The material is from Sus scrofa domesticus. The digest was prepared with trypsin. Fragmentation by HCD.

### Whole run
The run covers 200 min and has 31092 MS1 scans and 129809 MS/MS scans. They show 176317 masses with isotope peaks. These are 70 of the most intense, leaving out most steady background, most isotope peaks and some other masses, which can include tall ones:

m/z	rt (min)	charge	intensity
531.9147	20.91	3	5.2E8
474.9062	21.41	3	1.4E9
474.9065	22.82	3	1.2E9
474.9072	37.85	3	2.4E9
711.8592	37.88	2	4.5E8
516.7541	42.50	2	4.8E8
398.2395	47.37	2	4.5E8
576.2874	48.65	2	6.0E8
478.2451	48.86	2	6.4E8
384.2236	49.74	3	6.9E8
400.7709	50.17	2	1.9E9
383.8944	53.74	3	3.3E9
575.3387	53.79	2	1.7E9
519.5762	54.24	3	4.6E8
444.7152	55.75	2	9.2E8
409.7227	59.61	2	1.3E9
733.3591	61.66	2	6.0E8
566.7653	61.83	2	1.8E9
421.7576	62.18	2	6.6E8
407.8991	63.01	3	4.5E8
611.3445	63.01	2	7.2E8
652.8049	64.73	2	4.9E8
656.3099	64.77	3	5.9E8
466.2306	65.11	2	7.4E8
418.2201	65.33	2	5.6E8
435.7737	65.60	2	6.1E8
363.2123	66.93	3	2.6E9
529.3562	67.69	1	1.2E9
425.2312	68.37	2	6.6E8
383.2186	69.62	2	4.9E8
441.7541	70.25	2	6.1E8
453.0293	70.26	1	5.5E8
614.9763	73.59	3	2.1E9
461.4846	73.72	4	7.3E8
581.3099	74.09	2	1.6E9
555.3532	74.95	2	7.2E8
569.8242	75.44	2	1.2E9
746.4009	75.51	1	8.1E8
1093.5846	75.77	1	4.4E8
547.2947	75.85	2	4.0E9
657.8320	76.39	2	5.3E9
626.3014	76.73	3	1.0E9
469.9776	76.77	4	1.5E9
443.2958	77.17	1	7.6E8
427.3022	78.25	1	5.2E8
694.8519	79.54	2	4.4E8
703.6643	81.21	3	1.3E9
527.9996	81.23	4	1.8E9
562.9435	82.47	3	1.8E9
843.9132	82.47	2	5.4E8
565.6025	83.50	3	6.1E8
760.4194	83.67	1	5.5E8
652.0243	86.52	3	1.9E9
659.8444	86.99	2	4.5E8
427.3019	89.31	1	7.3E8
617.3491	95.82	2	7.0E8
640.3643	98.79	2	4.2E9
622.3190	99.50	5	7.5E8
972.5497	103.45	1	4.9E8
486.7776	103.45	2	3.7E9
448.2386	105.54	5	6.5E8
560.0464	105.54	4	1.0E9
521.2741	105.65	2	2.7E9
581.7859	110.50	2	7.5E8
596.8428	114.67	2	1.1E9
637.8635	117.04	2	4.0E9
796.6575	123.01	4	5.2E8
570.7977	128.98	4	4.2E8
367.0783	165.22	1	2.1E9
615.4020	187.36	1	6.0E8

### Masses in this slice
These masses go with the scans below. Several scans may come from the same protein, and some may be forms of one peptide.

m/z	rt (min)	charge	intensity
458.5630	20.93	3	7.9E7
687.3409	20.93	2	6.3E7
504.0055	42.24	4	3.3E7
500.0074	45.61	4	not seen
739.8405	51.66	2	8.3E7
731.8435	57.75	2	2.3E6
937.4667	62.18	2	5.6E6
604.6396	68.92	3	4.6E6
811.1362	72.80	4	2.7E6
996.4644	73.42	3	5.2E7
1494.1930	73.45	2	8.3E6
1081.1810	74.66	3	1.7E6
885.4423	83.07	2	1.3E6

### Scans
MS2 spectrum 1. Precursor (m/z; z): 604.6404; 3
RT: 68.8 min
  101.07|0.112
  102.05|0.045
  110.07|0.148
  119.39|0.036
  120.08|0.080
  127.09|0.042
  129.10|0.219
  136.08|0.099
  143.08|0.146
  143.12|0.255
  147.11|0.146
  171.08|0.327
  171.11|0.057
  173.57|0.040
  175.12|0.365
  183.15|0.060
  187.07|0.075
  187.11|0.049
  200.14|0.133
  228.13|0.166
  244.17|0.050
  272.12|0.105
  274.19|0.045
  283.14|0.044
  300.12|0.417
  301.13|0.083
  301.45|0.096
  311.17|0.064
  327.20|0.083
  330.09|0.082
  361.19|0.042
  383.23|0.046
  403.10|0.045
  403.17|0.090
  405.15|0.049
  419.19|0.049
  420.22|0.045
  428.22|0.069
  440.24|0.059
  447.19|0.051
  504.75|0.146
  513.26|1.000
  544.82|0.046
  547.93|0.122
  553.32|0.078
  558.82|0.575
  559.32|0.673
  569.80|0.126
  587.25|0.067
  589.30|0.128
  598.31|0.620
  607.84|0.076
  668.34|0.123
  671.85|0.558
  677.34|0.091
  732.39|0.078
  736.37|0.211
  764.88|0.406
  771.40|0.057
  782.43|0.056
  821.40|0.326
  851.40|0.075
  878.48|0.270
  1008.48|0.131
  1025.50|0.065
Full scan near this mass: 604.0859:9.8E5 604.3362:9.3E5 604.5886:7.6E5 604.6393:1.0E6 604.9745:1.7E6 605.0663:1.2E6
Suggested sequence: GIP[Oxidation]GEFGLP[Oxidation]GP[Oxidation]AGPRGER [less likely]; or GIP[Oxidation]GEFGLP[Oxidation]GPAGP[Oxidation]RGER [less likely]
Too few site-determining ions to place the modification firmly.
Source protein: Alpha2 chain of type I collagen (COL1A2, A0A1S7J1Y9), if the peptide is right
Marked peaks for the first candidate:
175.12  y1+
361.19  y3+
428.22  y8++
513.26  y10++
569.80  y11++
598.31  y12++
671.85  y13++
736.37  y14++
764.88  y15++
821.40  y16++
547.93  y16+++
171.11  b2+
1008.48  y10-NH3+
504.75  y10-NH3++
143.12  a2+
143.08  internal-P[Oxidation]G-CO
171.08  internal-P[Oxidation]G
187.07  internal-GE
300.12  internal-P[Oxidation]GE
447.19  internal-P[Oxidation]GEF
102.05  imm. E
120.08  imm. F

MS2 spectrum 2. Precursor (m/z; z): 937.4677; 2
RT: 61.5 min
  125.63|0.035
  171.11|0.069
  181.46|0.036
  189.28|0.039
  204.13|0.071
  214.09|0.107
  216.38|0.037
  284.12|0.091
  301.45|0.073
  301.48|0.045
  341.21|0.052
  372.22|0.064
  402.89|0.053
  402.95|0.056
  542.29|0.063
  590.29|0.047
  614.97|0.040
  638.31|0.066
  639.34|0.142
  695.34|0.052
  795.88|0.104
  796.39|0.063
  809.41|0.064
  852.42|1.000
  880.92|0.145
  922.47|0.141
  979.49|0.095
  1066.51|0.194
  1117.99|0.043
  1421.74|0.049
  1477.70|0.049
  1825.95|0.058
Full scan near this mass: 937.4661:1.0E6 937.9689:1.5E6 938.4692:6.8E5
Suggested sequence: IGP[Oxidation]P[Oxidation]GPSGISGP[Oxidation]P[Oxidation]GPP[Oxidation]GPAGK [more likely than not]; or IGPP[Oxidation]GP[Oxidation]SGISGP[Oxidation]P[Oxidation]GPP[Oxidation]GPAGK [less likely]
Too few site-determining ions to place the modification firmly.
Source protein: Alpha2 chain of type I collagen (COL1A2, A0A1S7J1Y9), if the peptide is right
Marked peaks for the first candidate:
204.13  y2+
372.22  y4+
542.29  y6+
639.34  y7+
809.41  y9+
922.47  y10+
979.49  y11+
1066.51  y12+
590.29  y13++
795.88  y18++
852.42  y19++
880.92  y20++
171.11  b2+
638.31  b7+
695.34  b8+
284.12  internal-GP[Oxidation]P[Oxidation]

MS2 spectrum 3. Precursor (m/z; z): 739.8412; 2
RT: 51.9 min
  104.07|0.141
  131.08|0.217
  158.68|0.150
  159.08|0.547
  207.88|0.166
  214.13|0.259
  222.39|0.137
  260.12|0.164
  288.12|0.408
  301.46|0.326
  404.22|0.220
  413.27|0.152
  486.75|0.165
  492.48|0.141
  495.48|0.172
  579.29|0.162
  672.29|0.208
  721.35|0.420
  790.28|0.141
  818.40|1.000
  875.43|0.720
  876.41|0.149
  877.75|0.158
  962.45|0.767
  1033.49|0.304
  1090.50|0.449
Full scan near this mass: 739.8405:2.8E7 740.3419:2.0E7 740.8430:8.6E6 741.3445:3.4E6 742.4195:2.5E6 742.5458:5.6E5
Suggested sequence: TGETGASGPP[Oxidation]GFAGEK [more likely than not]
Source protein: Alpha2 chain of type I collagen (COL1A2, A0A1S7J1Y9), if the peptide is right
Marked peaks:
404.22  y4+
721.35  y7+
818.40  y8+
875.43  y9+
962.45  y10+
1033.49  y11+
1090.50  y12+
159.08  b2+
288.12  b3+
131.08  a2+
260.12  a3+

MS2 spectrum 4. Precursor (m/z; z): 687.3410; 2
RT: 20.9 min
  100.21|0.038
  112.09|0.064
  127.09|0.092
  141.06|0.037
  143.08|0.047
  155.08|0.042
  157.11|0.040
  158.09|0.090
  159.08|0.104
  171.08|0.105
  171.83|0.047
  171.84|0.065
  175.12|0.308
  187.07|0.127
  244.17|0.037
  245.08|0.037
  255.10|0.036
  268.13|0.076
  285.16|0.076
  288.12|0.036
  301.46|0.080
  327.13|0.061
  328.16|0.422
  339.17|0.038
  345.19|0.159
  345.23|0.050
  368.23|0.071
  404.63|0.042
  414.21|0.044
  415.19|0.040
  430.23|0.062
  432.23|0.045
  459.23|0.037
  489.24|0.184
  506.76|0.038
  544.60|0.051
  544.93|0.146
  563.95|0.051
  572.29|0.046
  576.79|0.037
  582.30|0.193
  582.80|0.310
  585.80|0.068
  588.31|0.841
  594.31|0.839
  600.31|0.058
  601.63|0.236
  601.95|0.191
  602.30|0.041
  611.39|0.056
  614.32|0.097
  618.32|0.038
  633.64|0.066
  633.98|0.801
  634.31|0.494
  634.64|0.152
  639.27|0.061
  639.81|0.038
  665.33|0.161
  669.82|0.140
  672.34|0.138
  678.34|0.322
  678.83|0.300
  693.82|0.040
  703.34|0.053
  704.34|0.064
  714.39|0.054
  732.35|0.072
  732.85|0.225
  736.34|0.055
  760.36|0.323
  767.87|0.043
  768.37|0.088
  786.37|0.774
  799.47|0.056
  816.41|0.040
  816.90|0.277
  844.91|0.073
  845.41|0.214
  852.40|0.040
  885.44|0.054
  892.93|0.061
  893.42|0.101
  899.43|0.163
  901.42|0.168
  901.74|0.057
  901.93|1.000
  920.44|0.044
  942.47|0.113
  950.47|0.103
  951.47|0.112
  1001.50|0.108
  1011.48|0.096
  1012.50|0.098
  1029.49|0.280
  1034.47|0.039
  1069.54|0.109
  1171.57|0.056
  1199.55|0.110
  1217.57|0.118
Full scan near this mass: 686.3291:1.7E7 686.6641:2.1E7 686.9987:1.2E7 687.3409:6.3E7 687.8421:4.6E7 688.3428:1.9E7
Suggested sequence: GETGLRGDVGSP[Oxidation]GR [more likely than not]
Source protein: Alpha2 chain of type I collagen (COL1A2, A0A1S7J1Y9), if the peptide is right
Marked peaks:
175.12  y1+
345.19  y3+
432.23  y4+
489.24  y5+
588.31  y6+
703.34  y7+
760.36  y8+
594.31  y12++
187.07  b2+
288.12  b3+
614.32  b6+
786.37  b8+
885.44  b9+
942.47  b10+
1029.49  b11+
1199.55  b13+
157.11  y1-H2O+
158.09  y1-NH3+
328.16  y3-NH3+
414.21  y4-H2O+
415.19  y4-NH3+
899.43  y9-NH3+
506.76  y10-NH3++
1069.54  y11-NH3+
585.80  y12-NH3++
327.13  b4-H2O+
768.37  b8-H2O+
1011.48  b11-H2O+
159.08  a2+
1001.50  a11+
1171.57  a13+
678.34  prec-H2O++
678.83  prec-NH3++
143.08  internal-P[Oxidation]G-CO
171.08  internal-P[Oxidation]G
112.09  imm. R-NH3

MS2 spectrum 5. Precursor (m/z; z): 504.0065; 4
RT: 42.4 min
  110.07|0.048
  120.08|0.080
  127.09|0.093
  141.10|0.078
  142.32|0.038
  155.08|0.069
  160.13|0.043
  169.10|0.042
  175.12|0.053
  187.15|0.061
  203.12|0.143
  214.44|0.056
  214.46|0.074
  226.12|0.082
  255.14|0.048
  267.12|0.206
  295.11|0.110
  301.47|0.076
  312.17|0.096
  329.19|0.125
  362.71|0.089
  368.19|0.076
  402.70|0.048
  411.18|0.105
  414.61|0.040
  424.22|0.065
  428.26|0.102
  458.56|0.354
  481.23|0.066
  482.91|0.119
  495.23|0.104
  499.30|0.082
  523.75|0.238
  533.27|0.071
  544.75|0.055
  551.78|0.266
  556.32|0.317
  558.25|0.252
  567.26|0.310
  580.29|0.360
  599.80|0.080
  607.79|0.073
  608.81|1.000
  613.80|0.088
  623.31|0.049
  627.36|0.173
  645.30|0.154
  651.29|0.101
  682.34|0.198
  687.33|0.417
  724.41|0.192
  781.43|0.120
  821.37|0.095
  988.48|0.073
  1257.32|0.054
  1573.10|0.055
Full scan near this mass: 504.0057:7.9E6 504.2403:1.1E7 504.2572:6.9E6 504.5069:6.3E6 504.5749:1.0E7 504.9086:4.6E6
Suggested sequence: HGNRGEP[Oxidation]GPAGSVGPAGAVGPR [more likely than not]
Source protein: Alpha2 chain of type I collagen (COL1A2, A0A1S7J1Y9), if the peptide is right
Marked peaks:
175.12  y1+
329.19  y3+
428.26  y4+
499.30  y5+
556.32  y6+
627.36  y7+
724.41  y8+
362.71  y8++
781.43  y9+
651.29  b6+
821.37  b8+
411.18  b8++
495.23  b10++
523.75  b11++
567.26  b12++
645.30  b14++
255.14  y2-NH3+
312.17  y3-NH3+
558.25  b12-H2O++
607.79  b13-H2O++
226.12  internal-GPA
110.07  imm. H

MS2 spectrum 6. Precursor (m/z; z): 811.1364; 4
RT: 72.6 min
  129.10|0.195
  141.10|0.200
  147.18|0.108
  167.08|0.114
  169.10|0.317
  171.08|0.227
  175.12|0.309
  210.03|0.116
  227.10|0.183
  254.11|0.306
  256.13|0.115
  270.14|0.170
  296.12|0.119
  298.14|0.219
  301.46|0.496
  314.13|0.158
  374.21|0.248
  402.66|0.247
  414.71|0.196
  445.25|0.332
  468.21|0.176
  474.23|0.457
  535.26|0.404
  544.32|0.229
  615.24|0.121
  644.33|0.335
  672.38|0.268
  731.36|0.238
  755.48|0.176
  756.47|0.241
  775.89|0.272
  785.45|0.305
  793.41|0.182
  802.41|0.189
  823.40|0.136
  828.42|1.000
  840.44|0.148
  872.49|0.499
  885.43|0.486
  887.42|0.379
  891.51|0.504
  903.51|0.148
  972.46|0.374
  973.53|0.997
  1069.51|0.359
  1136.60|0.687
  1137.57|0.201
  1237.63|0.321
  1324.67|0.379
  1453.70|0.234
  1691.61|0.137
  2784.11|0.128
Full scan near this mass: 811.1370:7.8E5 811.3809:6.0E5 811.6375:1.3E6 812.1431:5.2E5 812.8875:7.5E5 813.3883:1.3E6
Suggested sequence: GPSGPP[Oxidation]GPDGNKGEP[Oxidation]GVLGAP[Oxidation]GTAGPSGPSGLP[Oxidation]GER [less likely]; or GP[Oxidation]SGPP[Oxidation]GPDGNKGEPGVLGAP[Oxidation]GTAGPSGPSGLP[Oxidation]GER [less likely]; or GP[Oxidation]SGPPGPDGNKGEP[Oxidation]GVLGAP[Oxidation]GTAGPSGPSGLP[Oxidation]GER [less likely]
Too few site-determining ions to place the modification firmly.
Source protein: Alpha2 chain of type I collagen (COL1A2, A0A1S7J1Y9), if the peptide is right
Marked peaks for the first candidate:
175.12  y1+
474.23  y4+
644.33  y6+
731.36  y7+
828.42  y8+
414.71  y8++
885.43  y9+
972.46  y10+
1069.51  y11+
535.26  y11++
823.40  b18++
887.42  b20++
270.14  internal-P[Oxidation]GV

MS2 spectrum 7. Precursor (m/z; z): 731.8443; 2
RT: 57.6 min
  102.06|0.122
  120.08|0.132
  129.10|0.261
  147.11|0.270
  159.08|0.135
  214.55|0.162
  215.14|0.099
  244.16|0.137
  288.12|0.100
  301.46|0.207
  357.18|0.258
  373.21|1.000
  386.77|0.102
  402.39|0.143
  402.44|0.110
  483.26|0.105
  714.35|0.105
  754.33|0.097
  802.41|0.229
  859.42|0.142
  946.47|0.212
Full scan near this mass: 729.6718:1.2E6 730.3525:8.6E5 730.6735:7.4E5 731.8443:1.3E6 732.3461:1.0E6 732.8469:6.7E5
Suggested sequence: TGETGASGPPGFAGEK [highly likely]
Source protein: Alpha2 chain of type I collagen (COL1A2, A0A1S7J1Y9)
Marked peaks:
147.11  y1+
802.41  y8+
859.42  y9+
946.47  y10+
159.08  b2+
288.12  b3+
129.10  y1-H2O+
102.06  imm. E
120.08  imm. F

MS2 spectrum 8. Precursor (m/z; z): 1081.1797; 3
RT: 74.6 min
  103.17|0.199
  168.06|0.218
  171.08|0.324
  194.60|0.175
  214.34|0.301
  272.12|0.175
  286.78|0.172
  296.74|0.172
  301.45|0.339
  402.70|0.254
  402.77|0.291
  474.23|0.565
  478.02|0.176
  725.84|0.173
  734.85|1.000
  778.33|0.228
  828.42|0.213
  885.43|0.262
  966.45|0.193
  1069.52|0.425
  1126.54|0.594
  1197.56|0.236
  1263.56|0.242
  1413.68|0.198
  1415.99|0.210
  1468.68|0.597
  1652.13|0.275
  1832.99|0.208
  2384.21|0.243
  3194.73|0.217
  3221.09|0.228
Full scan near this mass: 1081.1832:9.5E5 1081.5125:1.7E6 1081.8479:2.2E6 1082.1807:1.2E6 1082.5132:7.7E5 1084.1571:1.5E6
Suggested sequence: GPSGPP[Oxidation]GPDGNKGEP[Oxidation]GVLGAP[Oxidation]GTAGPSGPSGLP[Oxidation]GER [less likely]; or GP[Oxidation]SGPPGPDGNKGEP[Oxidation]GVLGAP[Oxidation]GTAGPSGPSGLP[Oxidation]GER [less likely]
Too few site-determining ions to place the modification firmly.
Source protein: Alpha2 chain of type I collagen (COL1A2, A0A1S7J1Y9), if the peptide is right
Marked peaks for the first candidate:
474.23  y4+
828.42  y8+
885.43  y9+
1069.52  y11+
1126.54  y12+
1197.56  y13+
1468.68  y16+
734.85  y16++
778.33  b9+
1263.56  b14+
725.84  y16-H2O++
171.08  internal-P[Oxidation]G
272.12  internal-P[Oxidation]GT

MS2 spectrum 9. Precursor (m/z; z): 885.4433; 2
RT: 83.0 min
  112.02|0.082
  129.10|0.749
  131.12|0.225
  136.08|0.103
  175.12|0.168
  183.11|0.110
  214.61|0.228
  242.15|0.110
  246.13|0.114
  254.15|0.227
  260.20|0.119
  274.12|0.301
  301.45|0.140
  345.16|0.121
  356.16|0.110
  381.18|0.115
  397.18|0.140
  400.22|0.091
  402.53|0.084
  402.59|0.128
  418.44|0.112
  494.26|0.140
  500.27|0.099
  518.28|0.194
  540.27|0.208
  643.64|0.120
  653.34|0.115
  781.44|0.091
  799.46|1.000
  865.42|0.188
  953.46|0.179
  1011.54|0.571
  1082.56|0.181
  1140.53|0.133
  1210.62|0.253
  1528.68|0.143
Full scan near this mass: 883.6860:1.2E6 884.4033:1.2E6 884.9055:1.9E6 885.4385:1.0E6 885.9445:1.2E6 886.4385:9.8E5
Suggested sequence: LC[Carbamidomethyl]ASGAGAAPDPAIEEIK [highly likely]
Source protein: Cytosolic Fe-S cluster assembly factor NUBP1 (NUBP1, A0A8D1KP24)
Marked peaks:
260.20  y2+
518.28  y4+
799.46  y7+
1011.54  y9+
1082.56  y10+
1210.62  y12+
274.12  b2+
345.16  b3+
129.10  y1-H2O+
500.27  y4-H2O+
781.44  y7-H2O+
246.13  a2+
381.18  internal-APDP
494.26  internal-PDPAI
540.27  internal-PAIEE

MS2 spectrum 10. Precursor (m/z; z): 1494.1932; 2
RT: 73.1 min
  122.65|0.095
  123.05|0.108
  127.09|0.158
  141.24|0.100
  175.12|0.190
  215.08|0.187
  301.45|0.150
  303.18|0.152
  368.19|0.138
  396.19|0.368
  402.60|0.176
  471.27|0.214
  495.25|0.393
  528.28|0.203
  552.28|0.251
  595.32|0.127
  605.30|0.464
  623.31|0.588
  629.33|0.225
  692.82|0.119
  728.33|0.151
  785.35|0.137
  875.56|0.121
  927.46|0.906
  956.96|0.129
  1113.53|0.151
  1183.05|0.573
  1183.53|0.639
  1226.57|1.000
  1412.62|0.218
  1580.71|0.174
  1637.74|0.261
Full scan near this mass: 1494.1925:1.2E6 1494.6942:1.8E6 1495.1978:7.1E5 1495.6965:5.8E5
Suggested sequence: GPP[Oxidation]GAVGAP[Oxidation]GPQGFQGPAGEP[Oxidation]GEP[Oxidation]GQTGPAGAR [more likely than not]
Source protein: Alpha2 chain of type I collagen (COL1A2, A0A1S7J1Y9), if the peptide is right
Marked peaks:
175.12  y1+
303.18  y3+
471.27  y5+
528.28  y6+
629.33  y7+
927.46  y10+
1113.53  y12+
1226.57  y13+
1412.62  y15+
1580.71  y17+
1637.74  y18+
956.96  y20++
1183.05  y25++
396.19  b5+
495.25  b6+
552.28  b7+
623.31  b8+
605.30  b8-H2O+
127.09  a2+
368.19  a5+
595.32  a8+

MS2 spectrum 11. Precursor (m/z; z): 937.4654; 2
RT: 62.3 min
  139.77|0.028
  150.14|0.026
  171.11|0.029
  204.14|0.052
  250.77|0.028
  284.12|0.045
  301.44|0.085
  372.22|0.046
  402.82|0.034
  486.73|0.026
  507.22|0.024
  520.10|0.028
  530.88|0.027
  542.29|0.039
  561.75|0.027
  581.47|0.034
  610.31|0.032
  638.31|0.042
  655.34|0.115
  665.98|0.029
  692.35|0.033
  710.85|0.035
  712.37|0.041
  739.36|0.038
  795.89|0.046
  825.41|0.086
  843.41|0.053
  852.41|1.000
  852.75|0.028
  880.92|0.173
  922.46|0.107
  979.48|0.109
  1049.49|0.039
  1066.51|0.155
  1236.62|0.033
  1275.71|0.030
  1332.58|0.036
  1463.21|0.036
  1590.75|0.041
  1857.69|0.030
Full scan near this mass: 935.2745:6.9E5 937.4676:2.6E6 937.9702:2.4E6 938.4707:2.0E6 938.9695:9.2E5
Suggested sequence: IGP[Oxidation]P[Oxidation]GPSGISGPP[Oxidation]GP[Oxidation]P[Oxidation]GPAGK [more likely than not]
Source protein: Alpha2 chain of type I collagen (COL1A2, A0A1S7J1Y9), if the peptide is right
Marked peaks:
204.14  y2+
372.22  y4+
542.29  y6+
655.34  y7+
712.37  y8+
825.41  y9+
922.46  y10+
979.48  y11+
1066.51  y12+
1236.62  y14+
710.85  y16++
739.36  y17++
1590.75  y18+
795.89  y18++
852.41  y19++
880.92  y20++
171.11  b2+
638.31  b7+
1049.49  y12-NH3+
843.41  y19-H2O++
610.31  a7+
284.12  internal-GP[Oxidation]P[Oxidation]

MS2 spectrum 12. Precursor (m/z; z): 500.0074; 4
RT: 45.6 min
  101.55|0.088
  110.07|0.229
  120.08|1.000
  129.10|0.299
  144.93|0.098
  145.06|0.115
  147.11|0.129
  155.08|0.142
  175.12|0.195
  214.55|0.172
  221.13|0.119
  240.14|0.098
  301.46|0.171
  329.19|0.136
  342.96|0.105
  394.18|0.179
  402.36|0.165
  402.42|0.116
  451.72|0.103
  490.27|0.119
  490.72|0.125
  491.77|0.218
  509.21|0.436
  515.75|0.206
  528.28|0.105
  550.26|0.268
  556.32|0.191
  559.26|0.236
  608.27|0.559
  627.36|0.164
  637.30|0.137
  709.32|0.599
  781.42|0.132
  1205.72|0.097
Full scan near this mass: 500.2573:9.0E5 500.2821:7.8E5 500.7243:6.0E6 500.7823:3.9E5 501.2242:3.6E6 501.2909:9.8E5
Suggested sequence: HGNRGEPGPAGSVGPAGAVGPR [highly likely]
Source protein: Alpha2 chain of type I collagen (COL1A2, A0A1S7J1Y9)
Marked peaks:
175.12  y1+
329.19  y3+
556.32  y6+
627.36  y7+
781.42  y9+
451.72  b9++
515.75  b11++
559.26  b12++
637.30  b14++
394.18  b8-H2O++
550.26  b12-H2O++
110.07  imm. H

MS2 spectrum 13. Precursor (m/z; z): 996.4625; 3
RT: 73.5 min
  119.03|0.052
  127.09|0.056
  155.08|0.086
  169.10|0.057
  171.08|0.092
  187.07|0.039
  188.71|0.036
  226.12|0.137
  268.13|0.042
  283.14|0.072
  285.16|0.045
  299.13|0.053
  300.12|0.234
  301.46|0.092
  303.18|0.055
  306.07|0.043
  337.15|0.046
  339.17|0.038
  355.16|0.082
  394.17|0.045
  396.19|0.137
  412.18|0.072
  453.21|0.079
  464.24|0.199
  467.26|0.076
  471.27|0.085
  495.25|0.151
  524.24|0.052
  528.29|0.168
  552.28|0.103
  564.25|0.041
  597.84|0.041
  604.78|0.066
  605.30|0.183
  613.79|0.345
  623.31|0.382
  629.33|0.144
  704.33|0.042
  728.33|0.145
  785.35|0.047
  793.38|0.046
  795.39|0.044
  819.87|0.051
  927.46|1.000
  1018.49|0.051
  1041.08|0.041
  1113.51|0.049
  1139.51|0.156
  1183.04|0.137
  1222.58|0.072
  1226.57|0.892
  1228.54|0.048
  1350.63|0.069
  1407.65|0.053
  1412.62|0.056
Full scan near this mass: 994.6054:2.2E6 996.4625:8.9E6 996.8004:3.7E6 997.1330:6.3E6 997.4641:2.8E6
Suggested sequence: GPP[Oxidation]GAVGAP[Oxidation]GPQGFQGPAGEP[Oxidation]GEP[Oxidation]GQTGPAGAR [more likely than not]; or GP[Oxidation]PGAVGAP[Oxidation]GPQGFQGPAGEP[Oxidation]GEP[Oxidation]GQTGPAGAR [less likely]
Too few site-determining ions to place the modification firmly.
Source protein: Alpha2 chain of type I collagen (COL1A2, A0A1S7J1Y9), if the peptide is right
Marked peaks for the first candidate:
303.18  y3+
471.27  y5+
528.29  y6+
629.33  y7+
927.46  y10+
464.24  y10++
1113.51  y12+
1226.57  y13+
613.79  y13++
1412.62  y15+
1183.04  y25++
155.08  b2+
268.13  b3+
396.19  b5+
495.25  b6+
552.28  b7+
623.31  b8+
793.38  b10+
1018.49  b12+
1222.58  b14+
1350.63  b15+
1407.65  b16+
604.78  y13-H2O++
605.30  b8-H2O+
127.09  a2+
467.26  a6+
169.10  internal-PA
171.08  internal-P[Oxidation]G
187.07  internal-GE
226.12  internal-PQ
283.14  internal-GPQ
285.16  internal-GAVG
299.13  internal-P[Oxidation]GQ
300.12  internal-GEP[Oxidation]
339.17  internal-PP[Oxidation]GA
355.16  internal-PAGE
453.21  internal-P[Oxidation]GPQG

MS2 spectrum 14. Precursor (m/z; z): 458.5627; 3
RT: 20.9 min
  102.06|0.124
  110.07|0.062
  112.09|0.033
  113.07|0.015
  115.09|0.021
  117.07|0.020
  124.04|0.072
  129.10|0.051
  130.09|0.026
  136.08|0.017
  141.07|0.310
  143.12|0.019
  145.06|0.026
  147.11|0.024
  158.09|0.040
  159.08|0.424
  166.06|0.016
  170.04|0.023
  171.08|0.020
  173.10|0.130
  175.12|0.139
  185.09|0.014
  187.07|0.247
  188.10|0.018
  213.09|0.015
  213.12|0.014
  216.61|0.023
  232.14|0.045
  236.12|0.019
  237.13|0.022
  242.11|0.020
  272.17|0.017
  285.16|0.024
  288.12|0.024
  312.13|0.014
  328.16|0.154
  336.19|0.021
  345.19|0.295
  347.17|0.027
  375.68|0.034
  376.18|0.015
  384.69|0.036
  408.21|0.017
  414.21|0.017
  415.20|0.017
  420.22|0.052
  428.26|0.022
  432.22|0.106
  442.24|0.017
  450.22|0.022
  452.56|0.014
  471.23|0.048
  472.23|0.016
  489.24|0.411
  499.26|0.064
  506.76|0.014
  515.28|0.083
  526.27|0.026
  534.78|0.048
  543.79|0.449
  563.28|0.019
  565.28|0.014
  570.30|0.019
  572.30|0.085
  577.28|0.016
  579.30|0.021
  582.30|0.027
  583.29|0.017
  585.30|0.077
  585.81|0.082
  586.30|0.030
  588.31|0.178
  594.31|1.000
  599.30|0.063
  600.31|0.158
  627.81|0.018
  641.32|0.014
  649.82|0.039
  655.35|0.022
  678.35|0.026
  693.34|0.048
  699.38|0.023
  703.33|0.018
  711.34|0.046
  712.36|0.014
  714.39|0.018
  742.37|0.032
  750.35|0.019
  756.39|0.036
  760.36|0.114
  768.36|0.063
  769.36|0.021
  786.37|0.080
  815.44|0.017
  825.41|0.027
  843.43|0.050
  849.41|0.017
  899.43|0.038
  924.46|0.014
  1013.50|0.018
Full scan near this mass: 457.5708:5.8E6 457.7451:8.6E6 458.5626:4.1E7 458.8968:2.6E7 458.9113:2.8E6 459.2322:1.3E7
Suggested sequence: GETGLRGDVGSP[Oxidation]GR [highly likely]
Source protein: Alpha2 chain of type I collagen (COL1A2, A0A1S7J1Y9)
Marked peaks:
175.12  y1+
232.14  y2+
345.19  y3+
173.10  y3++
432.22  y4+
216.61  y4++
489.24  y5+
588.31  y6+
703.33  y7+
760.36  y8+
515.28  y10++
543.79  y11++
594.31  y12++
187.07  b2+
288.12  b3+
786.37  b8+
158.09  y1-NH3+
328.16  y3-NH3+
414.21  y4-H2O+
415.20  y4-NH3+
471.23  y5-H2O+
236.12  y5-H2O++
570.30  y6-H2O+
899.43  y9-NH3+
450.22  y9-NH3++
506.76  y10-NH3++
534.78  y11-H2O++
585.30  y12-H2O++
649.82  y13-H2O++
768.36  b8-H2O+
384.69  b8-H2O++
924.46  b10-H2O+
159.08  a2+
452.56  prec-H2O+++
117.07  internal-GS-CO
145.06  internal-GS
171.08  internal-P[Oxidation]G
428.26  internal-TGLR
442.24  internal-LRGD
102.06  imm. E
112.09  imm. R-NH3
585.81  y12-H2O++ iso1

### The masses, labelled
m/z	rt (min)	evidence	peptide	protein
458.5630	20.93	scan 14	GETGLRGDVGSP[Oxidation]GR	COL1A2
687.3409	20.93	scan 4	GETGLRGDVGSP[Oxidation]GR (uncertain)	COL1A2, if the peptide is right
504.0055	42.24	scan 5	HGNRGEP[Oxidation]GPAGSVGPAGAVGPR (uncertain)	COL1A2, if the peptide is right
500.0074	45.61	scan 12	HGNRGEPGPAGSVGPAGAVGPR	COL1A2
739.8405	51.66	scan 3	TGETGASGPP[Oxidation]GFAGEK (uncertain)	COL1A2, if the peptide is right
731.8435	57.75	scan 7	TGETGASGPPGFAGEK	COL1A2
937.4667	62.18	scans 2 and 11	IGP[Oxidation]P[Oxidation]GPSGISGPP[Oxidation]GP[Oxidation]P[Oxidation]GPAGK (uncertain)	COL1A2, if the peptide is right
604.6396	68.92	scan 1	GIP[Oxidation]GEFGLP[Oxidation]GP[Oxidation]AGPRGER (only a guess)	COL1A2, if the peptide is right
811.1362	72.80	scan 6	GPSGPP[Oxidation]GPDGNKGEP[Oxidation]GVLGAP[Oxidation]GTAGPSGPSGLP[Oxidation]GER (only a guess)	COL1A2, if the peptide is right
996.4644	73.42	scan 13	GPP[Oxidation]GAVGAP[Oxidation]GPQGFQGPAGEP[Oxidation]GEP[Oxidation]GQTGPAGAR (uncertain)	COL1A2, if the peptide is right
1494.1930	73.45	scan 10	GPP[Oxidation]GAVGAP[Oxidation]GPQGFQGPAGEP[Oxidation]GEP[Oxidation]GQTGPAGAR (uncertain)	COL1A2, if the peptide is right
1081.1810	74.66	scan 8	GPSGPP[Oxidation]GPDGNKGEP[Oxidation]GVLGAP[Oxidation]GTAGPSGPSGLP[Oxidation]GER (only a guess)	COL1A2, if the peptide is right
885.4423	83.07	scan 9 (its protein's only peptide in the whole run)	LC[Carbamidomethyl]ASGAGAAPDPAIEEIK	NUBP1 (rests on one peptide)

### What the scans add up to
- Scans 7, 12 and 14: 3 peptides of Alpha2 chain of type I collagen (COL1A2, A0A1S7J1Y9). These scans cover residues 658-671, 831-846 and 975-996 of its 1366 residues. Scans 1, 2, 3, 4, 5, 6, 8, 10, 11 and 13 may belong here too.